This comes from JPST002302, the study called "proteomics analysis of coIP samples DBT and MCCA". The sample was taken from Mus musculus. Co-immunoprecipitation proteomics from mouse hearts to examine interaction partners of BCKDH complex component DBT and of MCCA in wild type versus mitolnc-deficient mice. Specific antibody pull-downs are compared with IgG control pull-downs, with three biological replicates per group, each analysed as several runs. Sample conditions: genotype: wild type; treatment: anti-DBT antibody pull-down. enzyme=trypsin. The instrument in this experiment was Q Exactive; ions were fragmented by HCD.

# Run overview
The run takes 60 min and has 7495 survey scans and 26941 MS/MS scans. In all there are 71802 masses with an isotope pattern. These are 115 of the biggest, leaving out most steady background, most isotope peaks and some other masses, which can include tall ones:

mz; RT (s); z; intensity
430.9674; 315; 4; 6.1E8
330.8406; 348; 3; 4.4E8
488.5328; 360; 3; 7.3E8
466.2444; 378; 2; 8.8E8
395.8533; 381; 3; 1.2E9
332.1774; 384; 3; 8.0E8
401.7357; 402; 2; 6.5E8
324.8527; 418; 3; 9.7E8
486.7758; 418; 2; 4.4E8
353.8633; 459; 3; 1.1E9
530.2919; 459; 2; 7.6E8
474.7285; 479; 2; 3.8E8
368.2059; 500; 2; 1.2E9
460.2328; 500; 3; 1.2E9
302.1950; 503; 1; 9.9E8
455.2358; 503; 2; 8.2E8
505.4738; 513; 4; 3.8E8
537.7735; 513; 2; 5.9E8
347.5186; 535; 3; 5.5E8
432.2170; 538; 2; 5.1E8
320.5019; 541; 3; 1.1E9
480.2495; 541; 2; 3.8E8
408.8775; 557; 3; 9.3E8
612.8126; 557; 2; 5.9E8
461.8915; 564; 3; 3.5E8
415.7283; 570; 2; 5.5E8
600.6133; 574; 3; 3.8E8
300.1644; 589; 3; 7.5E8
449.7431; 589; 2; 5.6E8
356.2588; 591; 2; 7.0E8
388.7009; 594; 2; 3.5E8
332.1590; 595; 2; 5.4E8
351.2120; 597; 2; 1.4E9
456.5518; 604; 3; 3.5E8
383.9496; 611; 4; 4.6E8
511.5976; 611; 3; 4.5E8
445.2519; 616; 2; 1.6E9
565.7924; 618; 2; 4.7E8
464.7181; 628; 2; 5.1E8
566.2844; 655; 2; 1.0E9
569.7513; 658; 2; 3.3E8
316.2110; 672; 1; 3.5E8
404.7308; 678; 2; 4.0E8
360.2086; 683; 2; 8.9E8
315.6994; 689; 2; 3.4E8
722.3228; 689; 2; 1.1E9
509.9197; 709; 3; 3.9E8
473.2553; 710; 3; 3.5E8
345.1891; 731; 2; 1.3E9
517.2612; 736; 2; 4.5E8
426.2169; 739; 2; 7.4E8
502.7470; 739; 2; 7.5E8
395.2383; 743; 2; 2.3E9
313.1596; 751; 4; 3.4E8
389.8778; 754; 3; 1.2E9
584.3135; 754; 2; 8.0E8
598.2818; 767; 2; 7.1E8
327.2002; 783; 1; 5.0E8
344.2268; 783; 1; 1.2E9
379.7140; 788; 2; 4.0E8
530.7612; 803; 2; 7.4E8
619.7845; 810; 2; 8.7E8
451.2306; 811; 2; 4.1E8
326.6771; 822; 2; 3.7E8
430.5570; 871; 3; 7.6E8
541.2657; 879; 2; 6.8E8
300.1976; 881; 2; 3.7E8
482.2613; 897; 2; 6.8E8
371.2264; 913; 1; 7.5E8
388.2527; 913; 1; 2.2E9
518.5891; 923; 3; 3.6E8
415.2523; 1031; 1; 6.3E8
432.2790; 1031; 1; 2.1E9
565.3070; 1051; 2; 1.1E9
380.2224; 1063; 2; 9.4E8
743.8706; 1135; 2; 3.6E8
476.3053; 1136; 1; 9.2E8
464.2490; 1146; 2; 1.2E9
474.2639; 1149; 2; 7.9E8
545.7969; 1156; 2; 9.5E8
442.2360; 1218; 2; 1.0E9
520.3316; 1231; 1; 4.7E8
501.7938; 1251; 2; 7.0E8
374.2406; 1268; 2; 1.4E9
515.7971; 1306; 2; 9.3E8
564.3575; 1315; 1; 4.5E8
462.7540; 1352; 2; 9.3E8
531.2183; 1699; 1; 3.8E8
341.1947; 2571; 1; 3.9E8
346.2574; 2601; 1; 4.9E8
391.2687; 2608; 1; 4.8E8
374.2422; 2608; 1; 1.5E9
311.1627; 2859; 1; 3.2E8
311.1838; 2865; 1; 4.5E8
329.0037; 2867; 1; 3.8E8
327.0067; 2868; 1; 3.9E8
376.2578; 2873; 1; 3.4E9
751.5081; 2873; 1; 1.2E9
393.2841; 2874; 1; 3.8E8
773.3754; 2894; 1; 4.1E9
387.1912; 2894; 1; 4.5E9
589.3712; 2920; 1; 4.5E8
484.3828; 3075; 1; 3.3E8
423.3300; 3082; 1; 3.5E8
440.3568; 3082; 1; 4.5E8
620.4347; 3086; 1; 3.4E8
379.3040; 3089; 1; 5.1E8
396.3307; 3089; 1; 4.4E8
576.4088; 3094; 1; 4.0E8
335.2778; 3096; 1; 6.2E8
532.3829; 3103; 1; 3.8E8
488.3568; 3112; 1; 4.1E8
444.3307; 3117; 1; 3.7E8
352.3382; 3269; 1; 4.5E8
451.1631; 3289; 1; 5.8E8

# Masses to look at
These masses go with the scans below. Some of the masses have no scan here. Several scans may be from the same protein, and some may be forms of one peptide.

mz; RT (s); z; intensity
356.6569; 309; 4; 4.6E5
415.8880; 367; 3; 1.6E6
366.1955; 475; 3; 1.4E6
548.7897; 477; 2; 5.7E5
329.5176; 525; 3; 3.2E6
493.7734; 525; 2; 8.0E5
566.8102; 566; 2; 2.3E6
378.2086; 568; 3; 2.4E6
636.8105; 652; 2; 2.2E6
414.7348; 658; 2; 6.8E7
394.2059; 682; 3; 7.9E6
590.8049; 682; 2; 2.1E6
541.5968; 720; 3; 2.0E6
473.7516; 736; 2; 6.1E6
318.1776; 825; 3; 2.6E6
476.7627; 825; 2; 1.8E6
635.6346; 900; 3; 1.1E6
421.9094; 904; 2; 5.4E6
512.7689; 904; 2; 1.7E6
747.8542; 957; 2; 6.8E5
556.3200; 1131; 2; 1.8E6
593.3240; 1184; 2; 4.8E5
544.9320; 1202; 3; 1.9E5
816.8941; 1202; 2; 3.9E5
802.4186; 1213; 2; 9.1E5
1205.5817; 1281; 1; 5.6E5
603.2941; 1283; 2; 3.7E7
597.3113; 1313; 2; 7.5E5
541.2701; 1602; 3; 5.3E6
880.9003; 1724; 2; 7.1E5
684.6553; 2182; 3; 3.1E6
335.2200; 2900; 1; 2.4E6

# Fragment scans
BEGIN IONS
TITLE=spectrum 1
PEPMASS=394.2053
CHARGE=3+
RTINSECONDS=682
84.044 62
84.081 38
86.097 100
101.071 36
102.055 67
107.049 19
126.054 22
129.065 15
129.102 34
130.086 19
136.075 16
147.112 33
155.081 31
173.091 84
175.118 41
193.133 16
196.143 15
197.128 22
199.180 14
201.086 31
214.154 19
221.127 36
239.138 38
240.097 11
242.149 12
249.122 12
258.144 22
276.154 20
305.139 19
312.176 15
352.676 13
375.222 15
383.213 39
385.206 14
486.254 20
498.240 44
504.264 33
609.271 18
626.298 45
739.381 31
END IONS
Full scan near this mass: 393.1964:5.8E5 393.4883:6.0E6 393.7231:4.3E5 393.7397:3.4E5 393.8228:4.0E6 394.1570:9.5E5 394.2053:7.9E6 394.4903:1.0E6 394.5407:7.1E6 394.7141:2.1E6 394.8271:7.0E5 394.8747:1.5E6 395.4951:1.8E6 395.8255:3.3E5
Matches:
- AEQLLQDAHR (99%)
From: Laminin subunit beta-2 (Lamb2, Q61292)
Fragment annotation: 175.118: y1; 312.176: y2; 383.213: y3; 498.240: y4; 626.298: y5; 739.381: y6; 201.086: b2; 609.271: y5-NH3; 305.139: y5-NH3^2; 173.091: a2; 84.044: Imm-E-H2O; 86.097: Imm-L/I; 101.071: Imm-Q; 102.055: Imm-E

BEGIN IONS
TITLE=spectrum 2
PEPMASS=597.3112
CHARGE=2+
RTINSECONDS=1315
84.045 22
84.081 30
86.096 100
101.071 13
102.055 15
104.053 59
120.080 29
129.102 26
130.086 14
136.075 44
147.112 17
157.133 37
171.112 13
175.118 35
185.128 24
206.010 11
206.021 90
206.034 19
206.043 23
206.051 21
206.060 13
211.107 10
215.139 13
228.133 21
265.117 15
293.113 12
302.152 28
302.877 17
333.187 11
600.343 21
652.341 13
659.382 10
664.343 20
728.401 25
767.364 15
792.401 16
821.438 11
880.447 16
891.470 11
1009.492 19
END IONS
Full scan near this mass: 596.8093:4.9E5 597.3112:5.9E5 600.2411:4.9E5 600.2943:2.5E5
Matches:
- LGMVQAIM(+15.99)SAR isolated at M+1 (90%)
From: Laminin subunit beta-2 (Lamb2, Q61292)
Fragment annotation: 175.118: y1; 333.187: y3; 664.343: y6; 792.401: y7; 891.470: y8; 171.112: b2; 302.152: b3; 600.343: y6-CH4SO; 728.401: y7-CH4SO; 84.045: Imm-Q-NH3; 86.096: Imm-L/I; 101.071: Imm-Q; 104.053: Imm-M

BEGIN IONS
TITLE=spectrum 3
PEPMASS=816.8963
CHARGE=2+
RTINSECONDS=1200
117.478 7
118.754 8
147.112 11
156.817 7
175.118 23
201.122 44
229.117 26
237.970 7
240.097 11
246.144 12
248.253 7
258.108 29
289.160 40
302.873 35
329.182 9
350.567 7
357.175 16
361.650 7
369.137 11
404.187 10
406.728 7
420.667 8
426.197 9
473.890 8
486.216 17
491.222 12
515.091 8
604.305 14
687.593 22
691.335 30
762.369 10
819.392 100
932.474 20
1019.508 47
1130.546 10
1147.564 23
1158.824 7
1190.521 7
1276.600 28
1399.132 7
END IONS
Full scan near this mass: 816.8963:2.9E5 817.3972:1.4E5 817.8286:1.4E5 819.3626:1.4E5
Matches:
- DLQEQSLGASLSDNR (99%)
From: Coiled-coil domain-containing protein 141 (Ccdc141, E9Q8Q6)
Fragment annotation: 175.118: y1; 289.160: y2; 404.187: y3; 491.222: y4; 604.305: y5; 691.335: y6; 762.369: y7; 819.392: y8; 932.474: y9; 1019.508: y10; 1147.564: y11; 1276.600: y12; 229.117: b2; 357.175: b3; 486.216: b4; 1130.546: y11-NH3; 201.122: a2; 329.182: a3; 240.097: internal-QE-H2O; 258.108: internal-QE

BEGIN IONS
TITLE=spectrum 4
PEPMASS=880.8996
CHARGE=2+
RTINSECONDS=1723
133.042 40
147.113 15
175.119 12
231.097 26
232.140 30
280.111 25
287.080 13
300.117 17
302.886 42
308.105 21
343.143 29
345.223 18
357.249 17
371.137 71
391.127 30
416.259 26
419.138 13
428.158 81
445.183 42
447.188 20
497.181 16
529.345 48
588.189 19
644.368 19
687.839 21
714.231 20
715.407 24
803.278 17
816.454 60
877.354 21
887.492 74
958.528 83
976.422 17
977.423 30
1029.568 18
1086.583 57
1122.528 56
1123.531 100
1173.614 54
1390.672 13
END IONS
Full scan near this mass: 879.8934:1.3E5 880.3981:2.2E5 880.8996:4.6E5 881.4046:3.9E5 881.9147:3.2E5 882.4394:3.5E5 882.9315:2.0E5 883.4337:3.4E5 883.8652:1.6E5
Matches:
- C(+39.99)GGLGC(+57.02)SGAAATADLALGR (70%)
From: Laminin subunit beta-2 (Lamb2, Q61292), if the peptide is right
Fragment annotation: 175.119: y1; 232.140: y2; 345.223: y3; 416.259: y4; 529.345: y5; 644.368: y6; 715.407: y7; 816.454: y8; 887.492: y9; 958.528: y10; 1029.568: y11; 1086.583: y12; 1173.614: y13; 1390.672: y15; 371.137: b4; 428.158: b5; 588.189: b6; 803.278: b9; 714.231: b8-H2O; 343.143: a4; 133.042: Imm-C(cam)

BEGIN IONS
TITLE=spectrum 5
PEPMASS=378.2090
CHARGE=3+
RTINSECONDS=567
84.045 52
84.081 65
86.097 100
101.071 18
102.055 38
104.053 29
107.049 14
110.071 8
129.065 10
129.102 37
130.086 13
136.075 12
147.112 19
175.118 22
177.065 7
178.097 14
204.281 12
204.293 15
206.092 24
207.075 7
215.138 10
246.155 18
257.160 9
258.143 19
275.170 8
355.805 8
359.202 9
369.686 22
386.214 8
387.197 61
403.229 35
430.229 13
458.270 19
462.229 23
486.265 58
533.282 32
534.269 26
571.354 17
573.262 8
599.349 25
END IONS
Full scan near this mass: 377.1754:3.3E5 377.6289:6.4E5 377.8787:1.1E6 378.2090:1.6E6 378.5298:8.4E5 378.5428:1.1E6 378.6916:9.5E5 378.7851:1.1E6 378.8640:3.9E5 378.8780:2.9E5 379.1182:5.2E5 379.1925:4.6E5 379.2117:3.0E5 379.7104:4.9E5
Matches:
- RTEVLMGAQK (99%)
From: Laminin subunit beta-2 (Lamb2, Q61292)
Fragment annotation: 147.112: y1; 275.170: y2; 403.229: y4; 534.269: y5; 387.197: b3; 486.265: b4; 599.349: b5; 129.102: y1-H2O; 130.086: y1-NH3; 257.160: y2-H2O; 258.143: y2-NH3; 359.202: a3; 458.270: a4; 571.354: a5; 129.065: internal-GA; 84.045: Imm-E-H2O; 84.081: Imm-K-NH3; 86.097: Imm-L/I; 101.071: Imm-Q; 102.055: Imm-E; 104.053: Imm-M

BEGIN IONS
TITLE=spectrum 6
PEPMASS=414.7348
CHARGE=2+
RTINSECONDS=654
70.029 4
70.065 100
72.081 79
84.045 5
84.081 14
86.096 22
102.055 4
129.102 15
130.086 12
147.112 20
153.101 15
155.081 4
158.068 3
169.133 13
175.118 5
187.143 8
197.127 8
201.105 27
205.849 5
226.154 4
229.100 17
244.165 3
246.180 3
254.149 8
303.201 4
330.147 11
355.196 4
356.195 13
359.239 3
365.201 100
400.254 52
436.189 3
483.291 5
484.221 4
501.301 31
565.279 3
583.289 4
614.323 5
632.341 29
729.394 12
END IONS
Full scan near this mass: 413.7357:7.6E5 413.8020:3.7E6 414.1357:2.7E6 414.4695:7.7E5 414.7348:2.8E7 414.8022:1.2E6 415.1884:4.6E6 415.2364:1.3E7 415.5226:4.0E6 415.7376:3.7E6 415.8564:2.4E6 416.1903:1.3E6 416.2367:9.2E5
Matches:
- VPMTPGVK (99%)
From: Sarcoplasmic/endoplasmic reticulum calcium ATPase 2 (Atp2a2, O55143)
Fragment annotation: 147.112: y1; 246.180: y2; 303.201: y3; 400.254: y4; 501.301: y5; 632.341: y6; 729.394: y7; 365.201: y7^2; 197.127: b2; 583.289: b6; 129.102: y1-H2O; 130.086: y1-NH3; 483.291: y5-H2O; 356.195: y7-H2O^2; 565.279: b6-H2O; 169.133: a2; 155.081: internal-PG; 201.105: internal-PM-CO; 229.100: internal-PM; 254.149: internal-PGV; 330.147: internal-PMT; 355.196: internal-TPGV; 484.221: internal-PMTPG; 70.065: Imm-P; 72.081: Imm-V; 84.081: Imm-K-NH3

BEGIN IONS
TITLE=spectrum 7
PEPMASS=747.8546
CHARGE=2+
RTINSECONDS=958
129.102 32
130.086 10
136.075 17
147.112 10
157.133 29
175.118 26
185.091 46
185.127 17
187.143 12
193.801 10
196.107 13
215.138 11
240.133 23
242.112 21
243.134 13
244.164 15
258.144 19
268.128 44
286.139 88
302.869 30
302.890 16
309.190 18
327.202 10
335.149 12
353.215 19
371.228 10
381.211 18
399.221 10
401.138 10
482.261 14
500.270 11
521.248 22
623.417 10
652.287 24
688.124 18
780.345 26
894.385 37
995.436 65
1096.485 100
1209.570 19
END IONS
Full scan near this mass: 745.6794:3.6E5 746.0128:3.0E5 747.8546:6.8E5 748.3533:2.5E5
Matches:
- (+26.02)-TGTLTTNQMSVC(+57.02)R (85%)
From: Sarcoplasmic/endoplasmic reticulum calcium ATPase 2 (Atp2a2, O55143) (or a close relative)
Fragment annotation: 175.118: y1; 335.149: y2; 521.248: y4; 652.287: y5; 780.345: y6; 894.385: y7; 995.436: y8; 1096.485: y9; 1209.570: y10; 185.091: b2; 286.139: b3; 399.221: b4; 500.270: b5; 268.128: b3-H2O; 381.211: b4-H2O; 482.261: b5-H2O; 258.144: a3; 371.228: a4; 187.143: internal-TL-CO; 215.138: internal-TL

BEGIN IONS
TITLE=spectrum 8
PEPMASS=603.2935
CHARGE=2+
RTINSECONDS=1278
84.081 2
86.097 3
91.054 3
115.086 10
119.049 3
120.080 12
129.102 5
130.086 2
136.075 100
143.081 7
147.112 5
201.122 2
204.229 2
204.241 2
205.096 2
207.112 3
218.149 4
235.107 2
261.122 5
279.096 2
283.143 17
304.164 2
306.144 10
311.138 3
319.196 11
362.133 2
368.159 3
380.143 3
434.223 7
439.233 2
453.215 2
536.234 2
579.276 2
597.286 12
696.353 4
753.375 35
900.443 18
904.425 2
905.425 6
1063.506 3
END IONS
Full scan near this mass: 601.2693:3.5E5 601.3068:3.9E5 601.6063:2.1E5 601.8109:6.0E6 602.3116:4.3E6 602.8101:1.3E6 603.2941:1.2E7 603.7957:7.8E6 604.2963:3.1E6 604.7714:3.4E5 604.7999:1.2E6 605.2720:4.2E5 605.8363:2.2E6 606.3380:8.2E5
Matches:
- AAYFGVYDTAK (99%)
From: ADP/ATP translocase 1 (Slc25a4, P48962)
Fragment annotation: 147.112: y1; 218.149: y2; 319.196: y3; 434.223: y4; 597.286: y5; 696.353: y6; 753.375: y7; 900.443: y8; 1063.506: y9; 143.081: b2; 306.144: b3; 453.215: b4; 129.102: y1-H2O; 130.086: y1-NH3; 201.122: y2-NH3; 579.276: y5-H2O; 115.086: a2; 205.096: internal-FG; 207.112: internal-AY-CO; 235.107: internal-AY; 279.096: internal-YD; 283.143: internal-YF-CO; 304.164: internal-FGV; 311.138: internal-YF; 362.133: internal-YDT-H2O; 368.159: internal-YFG; 380.143: internal-YDT; 84.081: Imm-K-NH3; 120.080: Imm-F; 136.075: Imm-Y

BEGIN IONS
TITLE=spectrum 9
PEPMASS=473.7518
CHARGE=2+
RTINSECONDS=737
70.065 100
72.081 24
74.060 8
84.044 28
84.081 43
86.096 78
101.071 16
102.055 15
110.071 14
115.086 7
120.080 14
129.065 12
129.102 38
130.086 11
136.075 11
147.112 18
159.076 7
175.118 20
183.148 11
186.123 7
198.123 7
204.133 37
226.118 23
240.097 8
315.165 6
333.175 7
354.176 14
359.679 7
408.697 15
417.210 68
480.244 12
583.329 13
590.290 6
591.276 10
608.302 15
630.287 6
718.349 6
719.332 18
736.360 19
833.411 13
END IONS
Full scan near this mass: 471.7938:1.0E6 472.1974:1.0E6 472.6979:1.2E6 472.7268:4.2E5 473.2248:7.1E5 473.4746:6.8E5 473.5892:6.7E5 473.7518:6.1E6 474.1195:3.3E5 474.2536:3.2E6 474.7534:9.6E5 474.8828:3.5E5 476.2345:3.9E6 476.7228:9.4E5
Matches:
- LPQQFEGK (99%)
From: Laminin subunit alpha-2 (Lama2, Q60675)
Fragment annotation: 147.112: y1; 204.133: y2; 333.175: y3; 480.244: y4; 608.302: y5; 736.360: y6; 833.411: y7; 417.210: y7^2; 129.102: y1-H2O; 130.086: y1-NH3; 186.123: y2-H2O; 315.165: y3-H2O; 590.290: y5-H2O; 591.276: y5-NH3; 718.349: y6-H2O; 719.332: y6-NH3; 359.679: y6-H2O^2; 408.697: y7-NH3^2; 183.148: a2; 198.123: internal-PQ-CO; 226.118: internal-PQ; 354.176: internal-PQQ; 630.287: internal-PQQFE; 70.065: Imm-P; 84.044: Imm-E-H2O; 84.081: Imm-K-NH3; 86.096: Imm-L/I; 101.071: Imm-Q; 102.055: Imm-E; 120.080: Imm-F

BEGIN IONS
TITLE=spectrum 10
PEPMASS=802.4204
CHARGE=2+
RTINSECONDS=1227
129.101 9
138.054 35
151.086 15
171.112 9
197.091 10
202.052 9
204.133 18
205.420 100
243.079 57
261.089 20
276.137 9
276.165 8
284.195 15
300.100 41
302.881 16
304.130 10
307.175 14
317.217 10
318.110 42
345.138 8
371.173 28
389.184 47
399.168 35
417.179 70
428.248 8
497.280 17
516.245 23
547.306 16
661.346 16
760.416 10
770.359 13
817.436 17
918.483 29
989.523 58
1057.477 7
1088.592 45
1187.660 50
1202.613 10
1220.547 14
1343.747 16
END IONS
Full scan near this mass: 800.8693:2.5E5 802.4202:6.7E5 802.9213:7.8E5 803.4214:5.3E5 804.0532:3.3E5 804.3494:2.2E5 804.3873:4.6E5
Matches:
- (+42.01)-AM(+15.99)GVVVATGVNTEIGK (80%)
From: Sarcoplasmic/endoplasmic reticulum calcium ATPase 2 (Atp2a2, O55143), if the peptide is right
Fragment annotation: 204.133: y2; 317.217: y3; 547.306: y5; 661.346: y6; 760.416: y7; 817.436: y8; 918.483: y9; 989.523: y10; 1088.592: y11; 1187.660: y12; 1343.747: y14; 261.089: b2; 318.110: b3; 417.179: b4; 516.245: b5; 129.101: y1-H2O; 428.248: y4-H2O; 197.091: b2-CH4SO; 243.079: b2-H2O; 300.100: b3-H2O; 399.168: b4-H2O; 389.184: a4; 171.112: internal-VA; 304.130: internal-M(+15.99)GV; 345.138: internal-NTE

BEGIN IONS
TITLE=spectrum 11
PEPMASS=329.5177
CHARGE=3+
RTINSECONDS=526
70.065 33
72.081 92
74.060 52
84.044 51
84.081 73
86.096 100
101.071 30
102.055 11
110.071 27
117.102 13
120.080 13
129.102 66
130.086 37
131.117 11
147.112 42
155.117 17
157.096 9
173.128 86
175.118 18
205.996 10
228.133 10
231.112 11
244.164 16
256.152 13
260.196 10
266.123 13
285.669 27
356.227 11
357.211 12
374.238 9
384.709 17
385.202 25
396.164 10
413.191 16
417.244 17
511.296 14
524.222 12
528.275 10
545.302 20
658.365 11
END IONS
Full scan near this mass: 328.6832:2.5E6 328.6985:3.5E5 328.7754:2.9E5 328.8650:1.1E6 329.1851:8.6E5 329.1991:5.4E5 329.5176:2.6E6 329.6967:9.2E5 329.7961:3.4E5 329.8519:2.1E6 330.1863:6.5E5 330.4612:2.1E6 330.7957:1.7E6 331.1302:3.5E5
Matches:
- TVQFHQVK (99%)
From: Coiled-coil domain-containing protein 141 (Ccdc141, E9Q8Q6)
Fragment annotation: 147.112: y1; 74.060: y1^2; 374.238: y3; 511.296: y4; 256.152: y4^2; 658.365: y5; 129.102: y1-H2O; 130.086: y1-NH3; 356.227: y3-H2O; 357.211: y3-NH3; 385.202: y6-NH3^2; 173.128: a2; 228.133: internal-VQ; 266.123: internal-HQ; 413.191: internal-QFH; 72.081: Imm-V; 84.044: Imm-Q-NH3; 84.081: Imm-K-NH3; 101.071: Imm-Q; 110.071: Imm-H; 120.080: Imm-F

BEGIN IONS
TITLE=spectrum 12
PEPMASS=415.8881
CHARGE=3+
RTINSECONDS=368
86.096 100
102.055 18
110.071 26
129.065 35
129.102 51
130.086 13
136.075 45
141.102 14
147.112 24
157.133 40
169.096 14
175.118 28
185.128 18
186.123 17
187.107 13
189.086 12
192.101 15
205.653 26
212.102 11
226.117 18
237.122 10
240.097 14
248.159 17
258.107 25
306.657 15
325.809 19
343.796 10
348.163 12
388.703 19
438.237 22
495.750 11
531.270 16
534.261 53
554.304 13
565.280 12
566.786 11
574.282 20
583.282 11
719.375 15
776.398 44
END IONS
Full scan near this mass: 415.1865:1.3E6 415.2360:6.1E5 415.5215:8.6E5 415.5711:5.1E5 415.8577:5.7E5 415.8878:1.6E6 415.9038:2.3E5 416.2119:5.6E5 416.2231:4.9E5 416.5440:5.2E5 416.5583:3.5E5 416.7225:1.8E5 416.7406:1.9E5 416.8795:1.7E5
Matches:
- LAADVGK(+57.02)GSSQR (75%)
From: ADP/ATP translocase 1 (Slc25a4, P48962), if the peptide is right
Fragment annotation: 175.118: y1; 534.261: y5; 719.375: y6; 776.398: y7; 388.703: y7^2; 438.237: y8^2; 495.750: y9^2; 531.270: y10^2; 566.786: y11^2; 185.128: b2; 157.133: a2; 258.107: internal-AAD; 86.096: Imm-L/I

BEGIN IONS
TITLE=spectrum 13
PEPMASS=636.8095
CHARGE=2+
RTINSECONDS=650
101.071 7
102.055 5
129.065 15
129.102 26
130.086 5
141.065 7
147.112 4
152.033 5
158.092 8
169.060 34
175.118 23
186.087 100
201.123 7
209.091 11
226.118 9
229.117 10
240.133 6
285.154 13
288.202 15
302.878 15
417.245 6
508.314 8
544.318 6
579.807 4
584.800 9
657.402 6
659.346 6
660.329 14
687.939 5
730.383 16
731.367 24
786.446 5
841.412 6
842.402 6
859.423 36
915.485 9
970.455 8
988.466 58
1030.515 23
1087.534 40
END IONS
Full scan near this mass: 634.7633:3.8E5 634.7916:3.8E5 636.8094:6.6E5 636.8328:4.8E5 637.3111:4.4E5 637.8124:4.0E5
Matches:
- GQVEQANQ(+0.98)ELR (45%)
- GQVEQAN(+0.98)QELR (40%)
- GQVEQ(+0.98)ANQELR (10%)
These differ only in where the modification sits.
From: Laminin subunit beta-2 (Lamb2, Q61292)
Fragment annotation (first sequence): 175.118: y1; 288.202: y2; 417.245: y3; 660.329: y5; 731.367: y6; 859.423: y7; 988.466: y8; 1087.534: y9; 186.087: b2; 285.154: b3; 841.412: y7-H2O; 842.402: y7-NH3; 970.455: y8-H2O; 169.060: b2-NH3; 158.092: a2; 201.123: internal-VE-CO; 229.117: internal-VE; 101.071: Imm-Q; 102.055: Imm-E

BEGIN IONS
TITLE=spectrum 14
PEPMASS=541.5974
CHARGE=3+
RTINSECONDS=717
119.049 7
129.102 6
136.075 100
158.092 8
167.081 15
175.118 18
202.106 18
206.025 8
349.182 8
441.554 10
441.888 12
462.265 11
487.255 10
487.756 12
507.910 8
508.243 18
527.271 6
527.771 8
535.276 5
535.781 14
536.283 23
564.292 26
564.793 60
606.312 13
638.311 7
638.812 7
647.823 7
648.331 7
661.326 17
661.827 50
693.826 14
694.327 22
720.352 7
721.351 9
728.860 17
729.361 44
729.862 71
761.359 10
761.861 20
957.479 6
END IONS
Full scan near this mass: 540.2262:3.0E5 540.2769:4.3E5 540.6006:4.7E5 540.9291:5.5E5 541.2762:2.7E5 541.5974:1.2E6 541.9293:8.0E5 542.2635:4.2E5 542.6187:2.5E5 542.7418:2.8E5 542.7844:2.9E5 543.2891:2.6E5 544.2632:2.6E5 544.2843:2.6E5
Matches:
- VYTMGPPREELSSR isolated at M+1 (45%)
- VYTMGPPR(+0.98)EELSSR (5%)
Either deamidation, or the instrument picked a heavier isotope.
Fragment annotation (first sequence): 175.118: y1; 349.182: y3; 462.265: y4; 720.352: y6; 487.255: y8^2; 535.781: y9^2; 564.292: y10^2; 761.861: y13^2; 508.243: y13^3; 158.092: y1-NH3; 527.271: y9-NH3^2; 136.075: Imm-Y; 487.756: y8^2 13C; 527.771: y9-NH3^2 13C; 536.283: y9^2 13C; 564.793: y10^2 13C; 721.351: y6 13C

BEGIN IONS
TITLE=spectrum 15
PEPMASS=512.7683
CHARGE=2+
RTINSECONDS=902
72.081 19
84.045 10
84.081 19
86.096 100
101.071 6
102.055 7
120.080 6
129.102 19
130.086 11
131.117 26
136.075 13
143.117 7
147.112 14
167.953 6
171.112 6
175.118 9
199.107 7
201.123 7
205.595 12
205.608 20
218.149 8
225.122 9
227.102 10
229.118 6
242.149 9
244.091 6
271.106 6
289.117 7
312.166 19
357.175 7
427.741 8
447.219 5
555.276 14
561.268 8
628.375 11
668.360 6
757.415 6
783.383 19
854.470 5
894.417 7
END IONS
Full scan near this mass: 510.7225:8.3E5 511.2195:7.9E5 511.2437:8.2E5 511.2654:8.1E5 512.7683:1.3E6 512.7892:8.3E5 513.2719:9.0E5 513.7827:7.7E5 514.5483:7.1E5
Matches:
- LQDISSYAK (99%)
From: Desmoplakin (Dsp, E9Q557)
Fragment annotation: 147.112: y1; 218.149: y2; 555.276: y5; 668.360: y6; 783.383: y7; 242.149: b2; 357.175: b3; 129.102: y1-H2O; 130.086: y1-NH3; 201.123: y2-NH3; 894.417: y8-NH3; 447.219: y8-H2O^2; 225.122: b2-NH3; 229.118: internal-DI; 244.091: internal-QD; 84.045: Imm-Q-NH3; 84.081: Imm-K-NH3; 86.096: Imm-L/I; 101.071: Imm-Q; 136.075: Imm-Y

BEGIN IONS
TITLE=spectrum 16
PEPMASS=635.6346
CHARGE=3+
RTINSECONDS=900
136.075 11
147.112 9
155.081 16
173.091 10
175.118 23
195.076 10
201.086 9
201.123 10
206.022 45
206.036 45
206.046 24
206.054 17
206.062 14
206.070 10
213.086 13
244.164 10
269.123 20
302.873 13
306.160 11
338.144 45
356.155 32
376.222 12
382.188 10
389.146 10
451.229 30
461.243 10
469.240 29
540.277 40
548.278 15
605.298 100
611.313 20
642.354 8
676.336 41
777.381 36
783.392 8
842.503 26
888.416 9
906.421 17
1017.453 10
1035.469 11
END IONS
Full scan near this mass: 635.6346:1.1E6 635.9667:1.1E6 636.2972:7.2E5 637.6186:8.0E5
Matches:
- (+26.02)-AGNSLAASTAEETAGSAQSR (90%)
From: Laminin subunit beta-2 (Lamb2, Q61292)
Fragment annotation: 175.118: y1; 461.243: y4; 548.278: y5; 605.298: y6; 676.336: y7; 777.381: y8; 906.421: y9; 1035.469: y10; 155.081: b2; 269.123: b3; 356.155: b4; 469.240: b5; 540.277: b6; 611.313: b7; 888.416: y9-H2O; 1017.453: y10-H2O; 338.144: b4-H2O; 451.229: b5-H2O; 173.091: internal-TA; 201.086: internal-AE; 201.123: internal-SL

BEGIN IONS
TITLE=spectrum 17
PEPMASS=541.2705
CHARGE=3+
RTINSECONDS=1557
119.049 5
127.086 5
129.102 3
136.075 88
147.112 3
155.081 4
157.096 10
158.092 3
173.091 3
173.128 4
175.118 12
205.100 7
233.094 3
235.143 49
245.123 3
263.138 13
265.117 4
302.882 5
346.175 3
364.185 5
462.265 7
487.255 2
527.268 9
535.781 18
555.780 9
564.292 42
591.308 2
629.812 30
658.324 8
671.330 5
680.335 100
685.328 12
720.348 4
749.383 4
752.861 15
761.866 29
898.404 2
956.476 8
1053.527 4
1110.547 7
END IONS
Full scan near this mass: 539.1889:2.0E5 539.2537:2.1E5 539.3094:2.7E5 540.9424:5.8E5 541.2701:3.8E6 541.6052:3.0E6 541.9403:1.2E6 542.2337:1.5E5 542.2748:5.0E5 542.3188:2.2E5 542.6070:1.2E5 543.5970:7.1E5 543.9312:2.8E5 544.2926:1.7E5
Matches:
- VYTMGPPREELSSR (99%)
Fragment annotation: 175.118: y1; 462.265: y4; 591.308: y5; 720.348: y6; 487.255: y8^2; 535.781: y9^2; 564.292: y10^2; 629.812: y11^2; 680.335: y12^2; 761.866: y13^2; 263.138: b2; 364.185: b3; 158.092: y1-NH3; 245.123: y2-NH3; 956.476: y8-NH3; 1053.527: y9-NH3; 527.268: y9-NH3^2; 1110.547: y10-NH3; 555.780: y10-NH3^2; 671.330: y12-H2O^2; 752.861: y13-H2O^2; 346.175: b3-H2O; 235.143: a2; 127.086: internal-GP-CO; 155.081: internal-GP; 205.100: internal-TM-CO; 233.094: internal-TM; 265.117: internal-YT; 136.075: Imm-Y

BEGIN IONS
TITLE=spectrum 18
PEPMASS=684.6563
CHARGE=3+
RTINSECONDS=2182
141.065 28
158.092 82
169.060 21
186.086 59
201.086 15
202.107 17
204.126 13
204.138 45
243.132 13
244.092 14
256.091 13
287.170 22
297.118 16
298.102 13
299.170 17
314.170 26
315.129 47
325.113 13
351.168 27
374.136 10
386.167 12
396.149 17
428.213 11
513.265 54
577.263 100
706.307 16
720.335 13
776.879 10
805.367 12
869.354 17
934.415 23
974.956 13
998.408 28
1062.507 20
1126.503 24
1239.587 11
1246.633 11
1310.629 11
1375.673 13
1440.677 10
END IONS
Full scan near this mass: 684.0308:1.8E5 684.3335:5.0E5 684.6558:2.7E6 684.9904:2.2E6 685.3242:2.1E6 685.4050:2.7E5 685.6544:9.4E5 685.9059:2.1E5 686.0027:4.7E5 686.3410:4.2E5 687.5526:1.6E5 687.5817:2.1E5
Matches:
- NAENAIEALKEYEPEM(+15.99)GK (99%)
From: Sarcoplasmic/endoplasmic reticulum calcium ATPase 2 (Atp2a2, O55143) (or a close relative)
Fragment annotation: 351.168: y3; 577.263: y5; 706.307: y6; 998.408: y8; 1126.503: y9; 1239.587: y10; 1310.629: y11; 720.335: y12^2; 776.879: y13^2; 186.086: b2; 315.129: b3; 287.170: y3-CH4SO; 513.265: y5-CH4SO; 805.367: y7-CH4SO; 934.415: y8-CH4SO; 1062.507: y9-CH4SO; 1246.633: y11-CH4SO; 1375.673: y12-CH4SO; 169.060: b2-NH3; 297.118: b3-H2O; 298.102: b3-NH3; 158.092: a2; 201.086: internal-AE; 243.132: internal-IE; 244.092: internal-EN; 299.170: internal-NAI; 314.170: internal-AIE; 374.136: internal-PEM(+15.99); 386.167: internal-AENA; 428.213: internal-ENAI

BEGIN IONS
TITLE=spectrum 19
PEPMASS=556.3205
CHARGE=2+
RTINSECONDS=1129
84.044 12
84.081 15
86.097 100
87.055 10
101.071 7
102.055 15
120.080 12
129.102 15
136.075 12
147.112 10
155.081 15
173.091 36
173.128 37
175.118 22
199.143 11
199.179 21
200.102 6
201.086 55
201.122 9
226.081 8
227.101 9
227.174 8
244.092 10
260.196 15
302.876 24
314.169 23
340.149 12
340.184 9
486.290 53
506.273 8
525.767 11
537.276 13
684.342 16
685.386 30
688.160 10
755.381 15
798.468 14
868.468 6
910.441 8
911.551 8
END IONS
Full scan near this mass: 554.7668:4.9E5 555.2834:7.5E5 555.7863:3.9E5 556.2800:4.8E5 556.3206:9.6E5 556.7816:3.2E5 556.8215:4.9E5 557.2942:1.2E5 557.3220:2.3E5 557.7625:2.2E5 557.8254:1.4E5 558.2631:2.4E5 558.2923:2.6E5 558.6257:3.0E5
Matches:
- AELIAQPELK (99%)
From: Desmoplakin (Dsp, E9Q557)
Fragment annotation: 147.112: y1; 260.196: y2; 486.290: y4; 685.386: y6; 798.468: y7; 911.551: y8; 201.086: b2; 314.169: b3; 129.102: y1-H2O; 173.091: a2; 199.179: internal-LI-CO; 200.102: internal-AQ; 227.101: internal-PE; 227.174: internal-LI; 340.184: internal-PEL; 84.044: Imm-E-H2O; 84.081: Imm-K-NH3; 86.097: Imm-L/I; 101.071: Imm-Q; 102.055: Imm-E

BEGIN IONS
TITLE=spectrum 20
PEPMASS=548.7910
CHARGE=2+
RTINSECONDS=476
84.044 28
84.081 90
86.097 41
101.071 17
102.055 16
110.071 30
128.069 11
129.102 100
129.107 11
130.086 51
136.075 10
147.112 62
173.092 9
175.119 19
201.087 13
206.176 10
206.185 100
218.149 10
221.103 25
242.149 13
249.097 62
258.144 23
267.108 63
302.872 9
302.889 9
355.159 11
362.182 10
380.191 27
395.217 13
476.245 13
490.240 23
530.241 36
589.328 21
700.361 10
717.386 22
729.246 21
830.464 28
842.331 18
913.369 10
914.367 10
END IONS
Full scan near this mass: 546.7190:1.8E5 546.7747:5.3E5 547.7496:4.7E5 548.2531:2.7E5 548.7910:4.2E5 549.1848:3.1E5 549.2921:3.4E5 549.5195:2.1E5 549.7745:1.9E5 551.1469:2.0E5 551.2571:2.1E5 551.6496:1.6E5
Matches:
- EHLQLSNQK (99%)
From: Coiled-coil domain-containing protein 141 (Ccdc141, E9Q8Q6)
Fragment annotation: 147.112: y1; 476.245: y4; 589.328: y5; 717.386: y6; 830.464: y7; 267.108: b2; 380.191: b3; 129.102: y1-H2O; 130.086: y1-NH3; 258.144: y2-NH3; 700.361: y6-NH3; 249.097: b2-H2O; 362.182: b3-H2O; 490.240: b4-H2O; 102.055: a1; 242.149: internal-LQ; 84.044: Imm-E-H2O; 84.081: Imm-K-NH3; 86.097: Imm-L/I; 101.071: Imm-Q; 110.071: Imm-H

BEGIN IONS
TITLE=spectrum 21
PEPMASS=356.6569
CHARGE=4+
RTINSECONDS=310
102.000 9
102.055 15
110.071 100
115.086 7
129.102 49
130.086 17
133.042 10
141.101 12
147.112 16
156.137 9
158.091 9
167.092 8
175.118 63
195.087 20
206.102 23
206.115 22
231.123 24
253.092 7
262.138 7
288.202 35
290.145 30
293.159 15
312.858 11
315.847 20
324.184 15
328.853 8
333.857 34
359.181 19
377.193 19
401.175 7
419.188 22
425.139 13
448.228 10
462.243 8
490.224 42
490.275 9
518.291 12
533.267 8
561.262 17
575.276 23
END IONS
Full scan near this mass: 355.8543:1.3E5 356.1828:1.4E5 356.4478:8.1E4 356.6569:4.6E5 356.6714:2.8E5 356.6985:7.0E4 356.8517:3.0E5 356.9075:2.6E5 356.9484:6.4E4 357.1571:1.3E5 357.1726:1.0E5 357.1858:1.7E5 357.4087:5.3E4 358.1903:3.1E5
Matches:
- C(+57.02)PASM(+15.99)PHEVHDK (60%)
From: Coiled-coil domain-containing protein 141 (Ccdc141, E9Q8Q6), if the peptide is right
Fragment annotation: 147.112: y1; 262.138: y2; 129.102: y1-H2O; 130.086: y1-NH3; 133.042: a1; 102.055: Imm-E; 110.071: Imm-H

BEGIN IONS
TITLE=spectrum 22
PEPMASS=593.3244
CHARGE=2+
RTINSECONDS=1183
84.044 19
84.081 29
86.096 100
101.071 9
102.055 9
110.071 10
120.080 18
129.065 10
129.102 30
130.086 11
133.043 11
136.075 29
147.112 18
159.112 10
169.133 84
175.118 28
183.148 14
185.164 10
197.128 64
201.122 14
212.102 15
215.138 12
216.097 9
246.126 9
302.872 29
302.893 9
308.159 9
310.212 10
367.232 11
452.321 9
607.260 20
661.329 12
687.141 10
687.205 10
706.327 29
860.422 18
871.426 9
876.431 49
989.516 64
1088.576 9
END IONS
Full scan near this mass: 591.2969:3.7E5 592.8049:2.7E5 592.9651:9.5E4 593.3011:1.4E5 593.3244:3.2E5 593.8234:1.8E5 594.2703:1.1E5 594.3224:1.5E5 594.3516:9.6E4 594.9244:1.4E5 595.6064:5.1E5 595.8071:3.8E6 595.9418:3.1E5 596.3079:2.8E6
Matches:
- PVLGLVSGQC(+57.02)R (99%)
From: Laminin subunit beta-2 (Lamb2, Q61292)
Fragment annotation: 175.118: y1; 607.260: y5; 706.327: y6; 876.431: y8; 989.516: y9; 1088.576: y10; 197.128: b2; 310.212: b3; 367.232: b4; 169.133: a2; 84.044: Imm-Q-NH3; 86.096: Imm-L/I; 101.071: Imm-Q; 133.043: Imm-C(cam)

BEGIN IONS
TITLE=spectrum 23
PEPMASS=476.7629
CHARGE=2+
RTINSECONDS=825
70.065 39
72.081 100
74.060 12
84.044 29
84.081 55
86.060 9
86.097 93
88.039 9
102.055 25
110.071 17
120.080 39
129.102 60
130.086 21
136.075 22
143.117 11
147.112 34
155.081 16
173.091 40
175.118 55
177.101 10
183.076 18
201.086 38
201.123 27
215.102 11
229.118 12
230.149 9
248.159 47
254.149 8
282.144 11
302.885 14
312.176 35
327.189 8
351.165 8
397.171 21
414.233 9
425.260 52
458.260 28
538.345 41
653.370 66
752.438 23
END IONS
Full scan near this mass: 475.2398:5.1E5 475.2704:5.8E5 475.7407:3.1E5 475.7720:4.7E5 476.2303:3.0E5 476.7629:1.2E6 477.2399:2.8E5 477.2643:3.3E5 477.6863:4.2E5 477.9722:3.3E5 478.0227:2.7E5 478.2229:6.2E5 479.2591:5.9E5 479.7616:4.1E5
Matches:
- EAVDILHR (99%)
From: Coiled-coil domain-containing protein 141 (Ccdc141, E9Q8Q6)
Fragment annotation: 175.118: y1; 312.176: y2; 425.260: y3; 538.345: y4; 653.370: y5; 327.189: y5^2; 752.438: y6; 201.086: b2; 183.076: b2-H2O; 282.144: b3-H2O; 397.171: b4-H2O; 102.055: a1; 173.091: a2; 201.123: internal-DI-CO; 215.102: internal-VD; 229.118: internal-DI; 72.081: Imm-V; 84.044: Imm-E-H2O; 86.097: Imm-L/I; 88.039: Imm-D; 110.071: Imm-H

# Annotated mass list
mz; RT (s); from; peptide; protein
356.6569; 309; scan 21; C(+57.02)PASM(+15.99)PHEVHDK (uncertain); Ccdc141, if the peptide is right
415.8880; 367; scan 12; LAADVGK(+57.02)GSSQR (uncertain); Slc25a4, if the peptide is right
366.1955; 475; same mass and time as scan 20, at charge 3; EHLQLSNQK; Ccdc141
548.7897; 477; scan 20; EHLQLSNQK; Ccdc141
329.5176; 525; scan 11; TVQFHQVK; Ccdc141
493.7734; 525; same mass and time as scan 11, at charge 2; TVQFHQVK; Ccdc141
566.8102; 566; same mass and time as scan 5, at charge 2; RTEVLMGAQK; Lamb2
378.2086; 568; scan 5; RTEVLMGAQK; Lamb2
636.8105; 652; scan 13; GQVEQANQ(+0.98)ELR (site uncertain); Lamb2
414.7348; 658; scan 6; VPMTPGVK; Atp2a2
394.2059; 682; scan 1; AEQLLQDAHR; Lamb2
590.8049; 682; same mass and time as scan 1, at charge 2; AEQLLQDAHR; Lamb2
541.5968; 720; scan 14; VYTMGPPREELSSR isolated at M+1 (only a guess); -
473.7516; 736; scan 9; LPQQFEGK; Lama2
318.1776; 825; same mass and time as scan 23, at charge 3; EAVDILHR; Ccdc141
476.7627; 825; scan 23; EAVDILHR; Ccdc141
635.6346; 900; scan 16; (+26.02)-AGNSLAASTAEETAGSAQSR; Lamb2
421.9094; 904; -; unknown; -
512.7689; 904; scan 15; LQDISSYAK; Dsp
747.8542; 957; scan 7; (+26.02)-TGTLTTNQMSVC(+57.02)R; Atp2a2 (or a close relative)
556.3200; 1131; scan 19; AELIAQPELK; Dsp
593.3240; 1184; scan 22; PVLGLVSGQC(+57.02)R; Lamb2
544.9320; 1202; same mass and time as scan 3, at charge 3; DLQEQSLGASLSDNR; Ccdc141
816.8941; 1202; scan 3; DLQEQSLGASLSDNR; Ccdc141
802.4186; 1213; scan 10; (+42.01)-AM(+15.99)GVVVATGVNTEIGK (uncertain); Atp2a2, if the peptide is right
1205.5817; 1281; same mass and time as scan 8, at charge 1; AAYFGVYDTAK; Slc25a4
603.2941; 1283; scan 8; AAYFGVYDTAK; Slc25a4
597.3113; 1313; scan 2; LGMVQAIM(+15.99)SAR isolated at M+1; Lamb2
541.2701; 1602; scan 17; VYTMGPPREELSSR; -
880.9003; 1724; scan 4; C(+39.99)GGLGC(+57.02)SGAAATADLALGR (uncertain); Lamb2, if the peptide is right
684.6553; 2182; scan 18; NAENAIEALKEYEPEM(+15.99)GK; Atp2a2 (or a close relative)
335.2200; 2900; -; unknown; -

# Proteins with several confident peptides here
- Scans 1, 2, 5, 13, 16 and 22: 6 peptides of Laminin subunit beta-2 (Lamb2, Q61292). These scans cover residues 432-442, 1239-1249, 1368-1377, 1504-1514, 1584-1593 and 1676-1695 of its 1799 residues. Scan 4 may belong here too.
- Scans 3, 11, 20 and 23: 4 peptides of Coiled-coil domain-containing protein 141 (Ccdc141, E9Q8Q6). These scans cover residues 271-285, 325-333, 789-796 and 1046-1053 of its 1531 residues. Scan 21 may belong here too.
- Scans 6, 7 and 18: 3 peptides of Sarcoplasmic/endoplasmic reticulum calcium ATPase 2 (Atp2a2, O55143). These scans cover residues 111-128, 353-365 and 534-541 of its 1044 residues. 2 of the peptides could also come from a close relative. Scan 10 may belong here too.
- Scans 15 and 19: 2 peptides of Desmoplakin (Dsp, E9Q557). These scans cover residues 97-106 and 2776-2784 of its 2883 residues.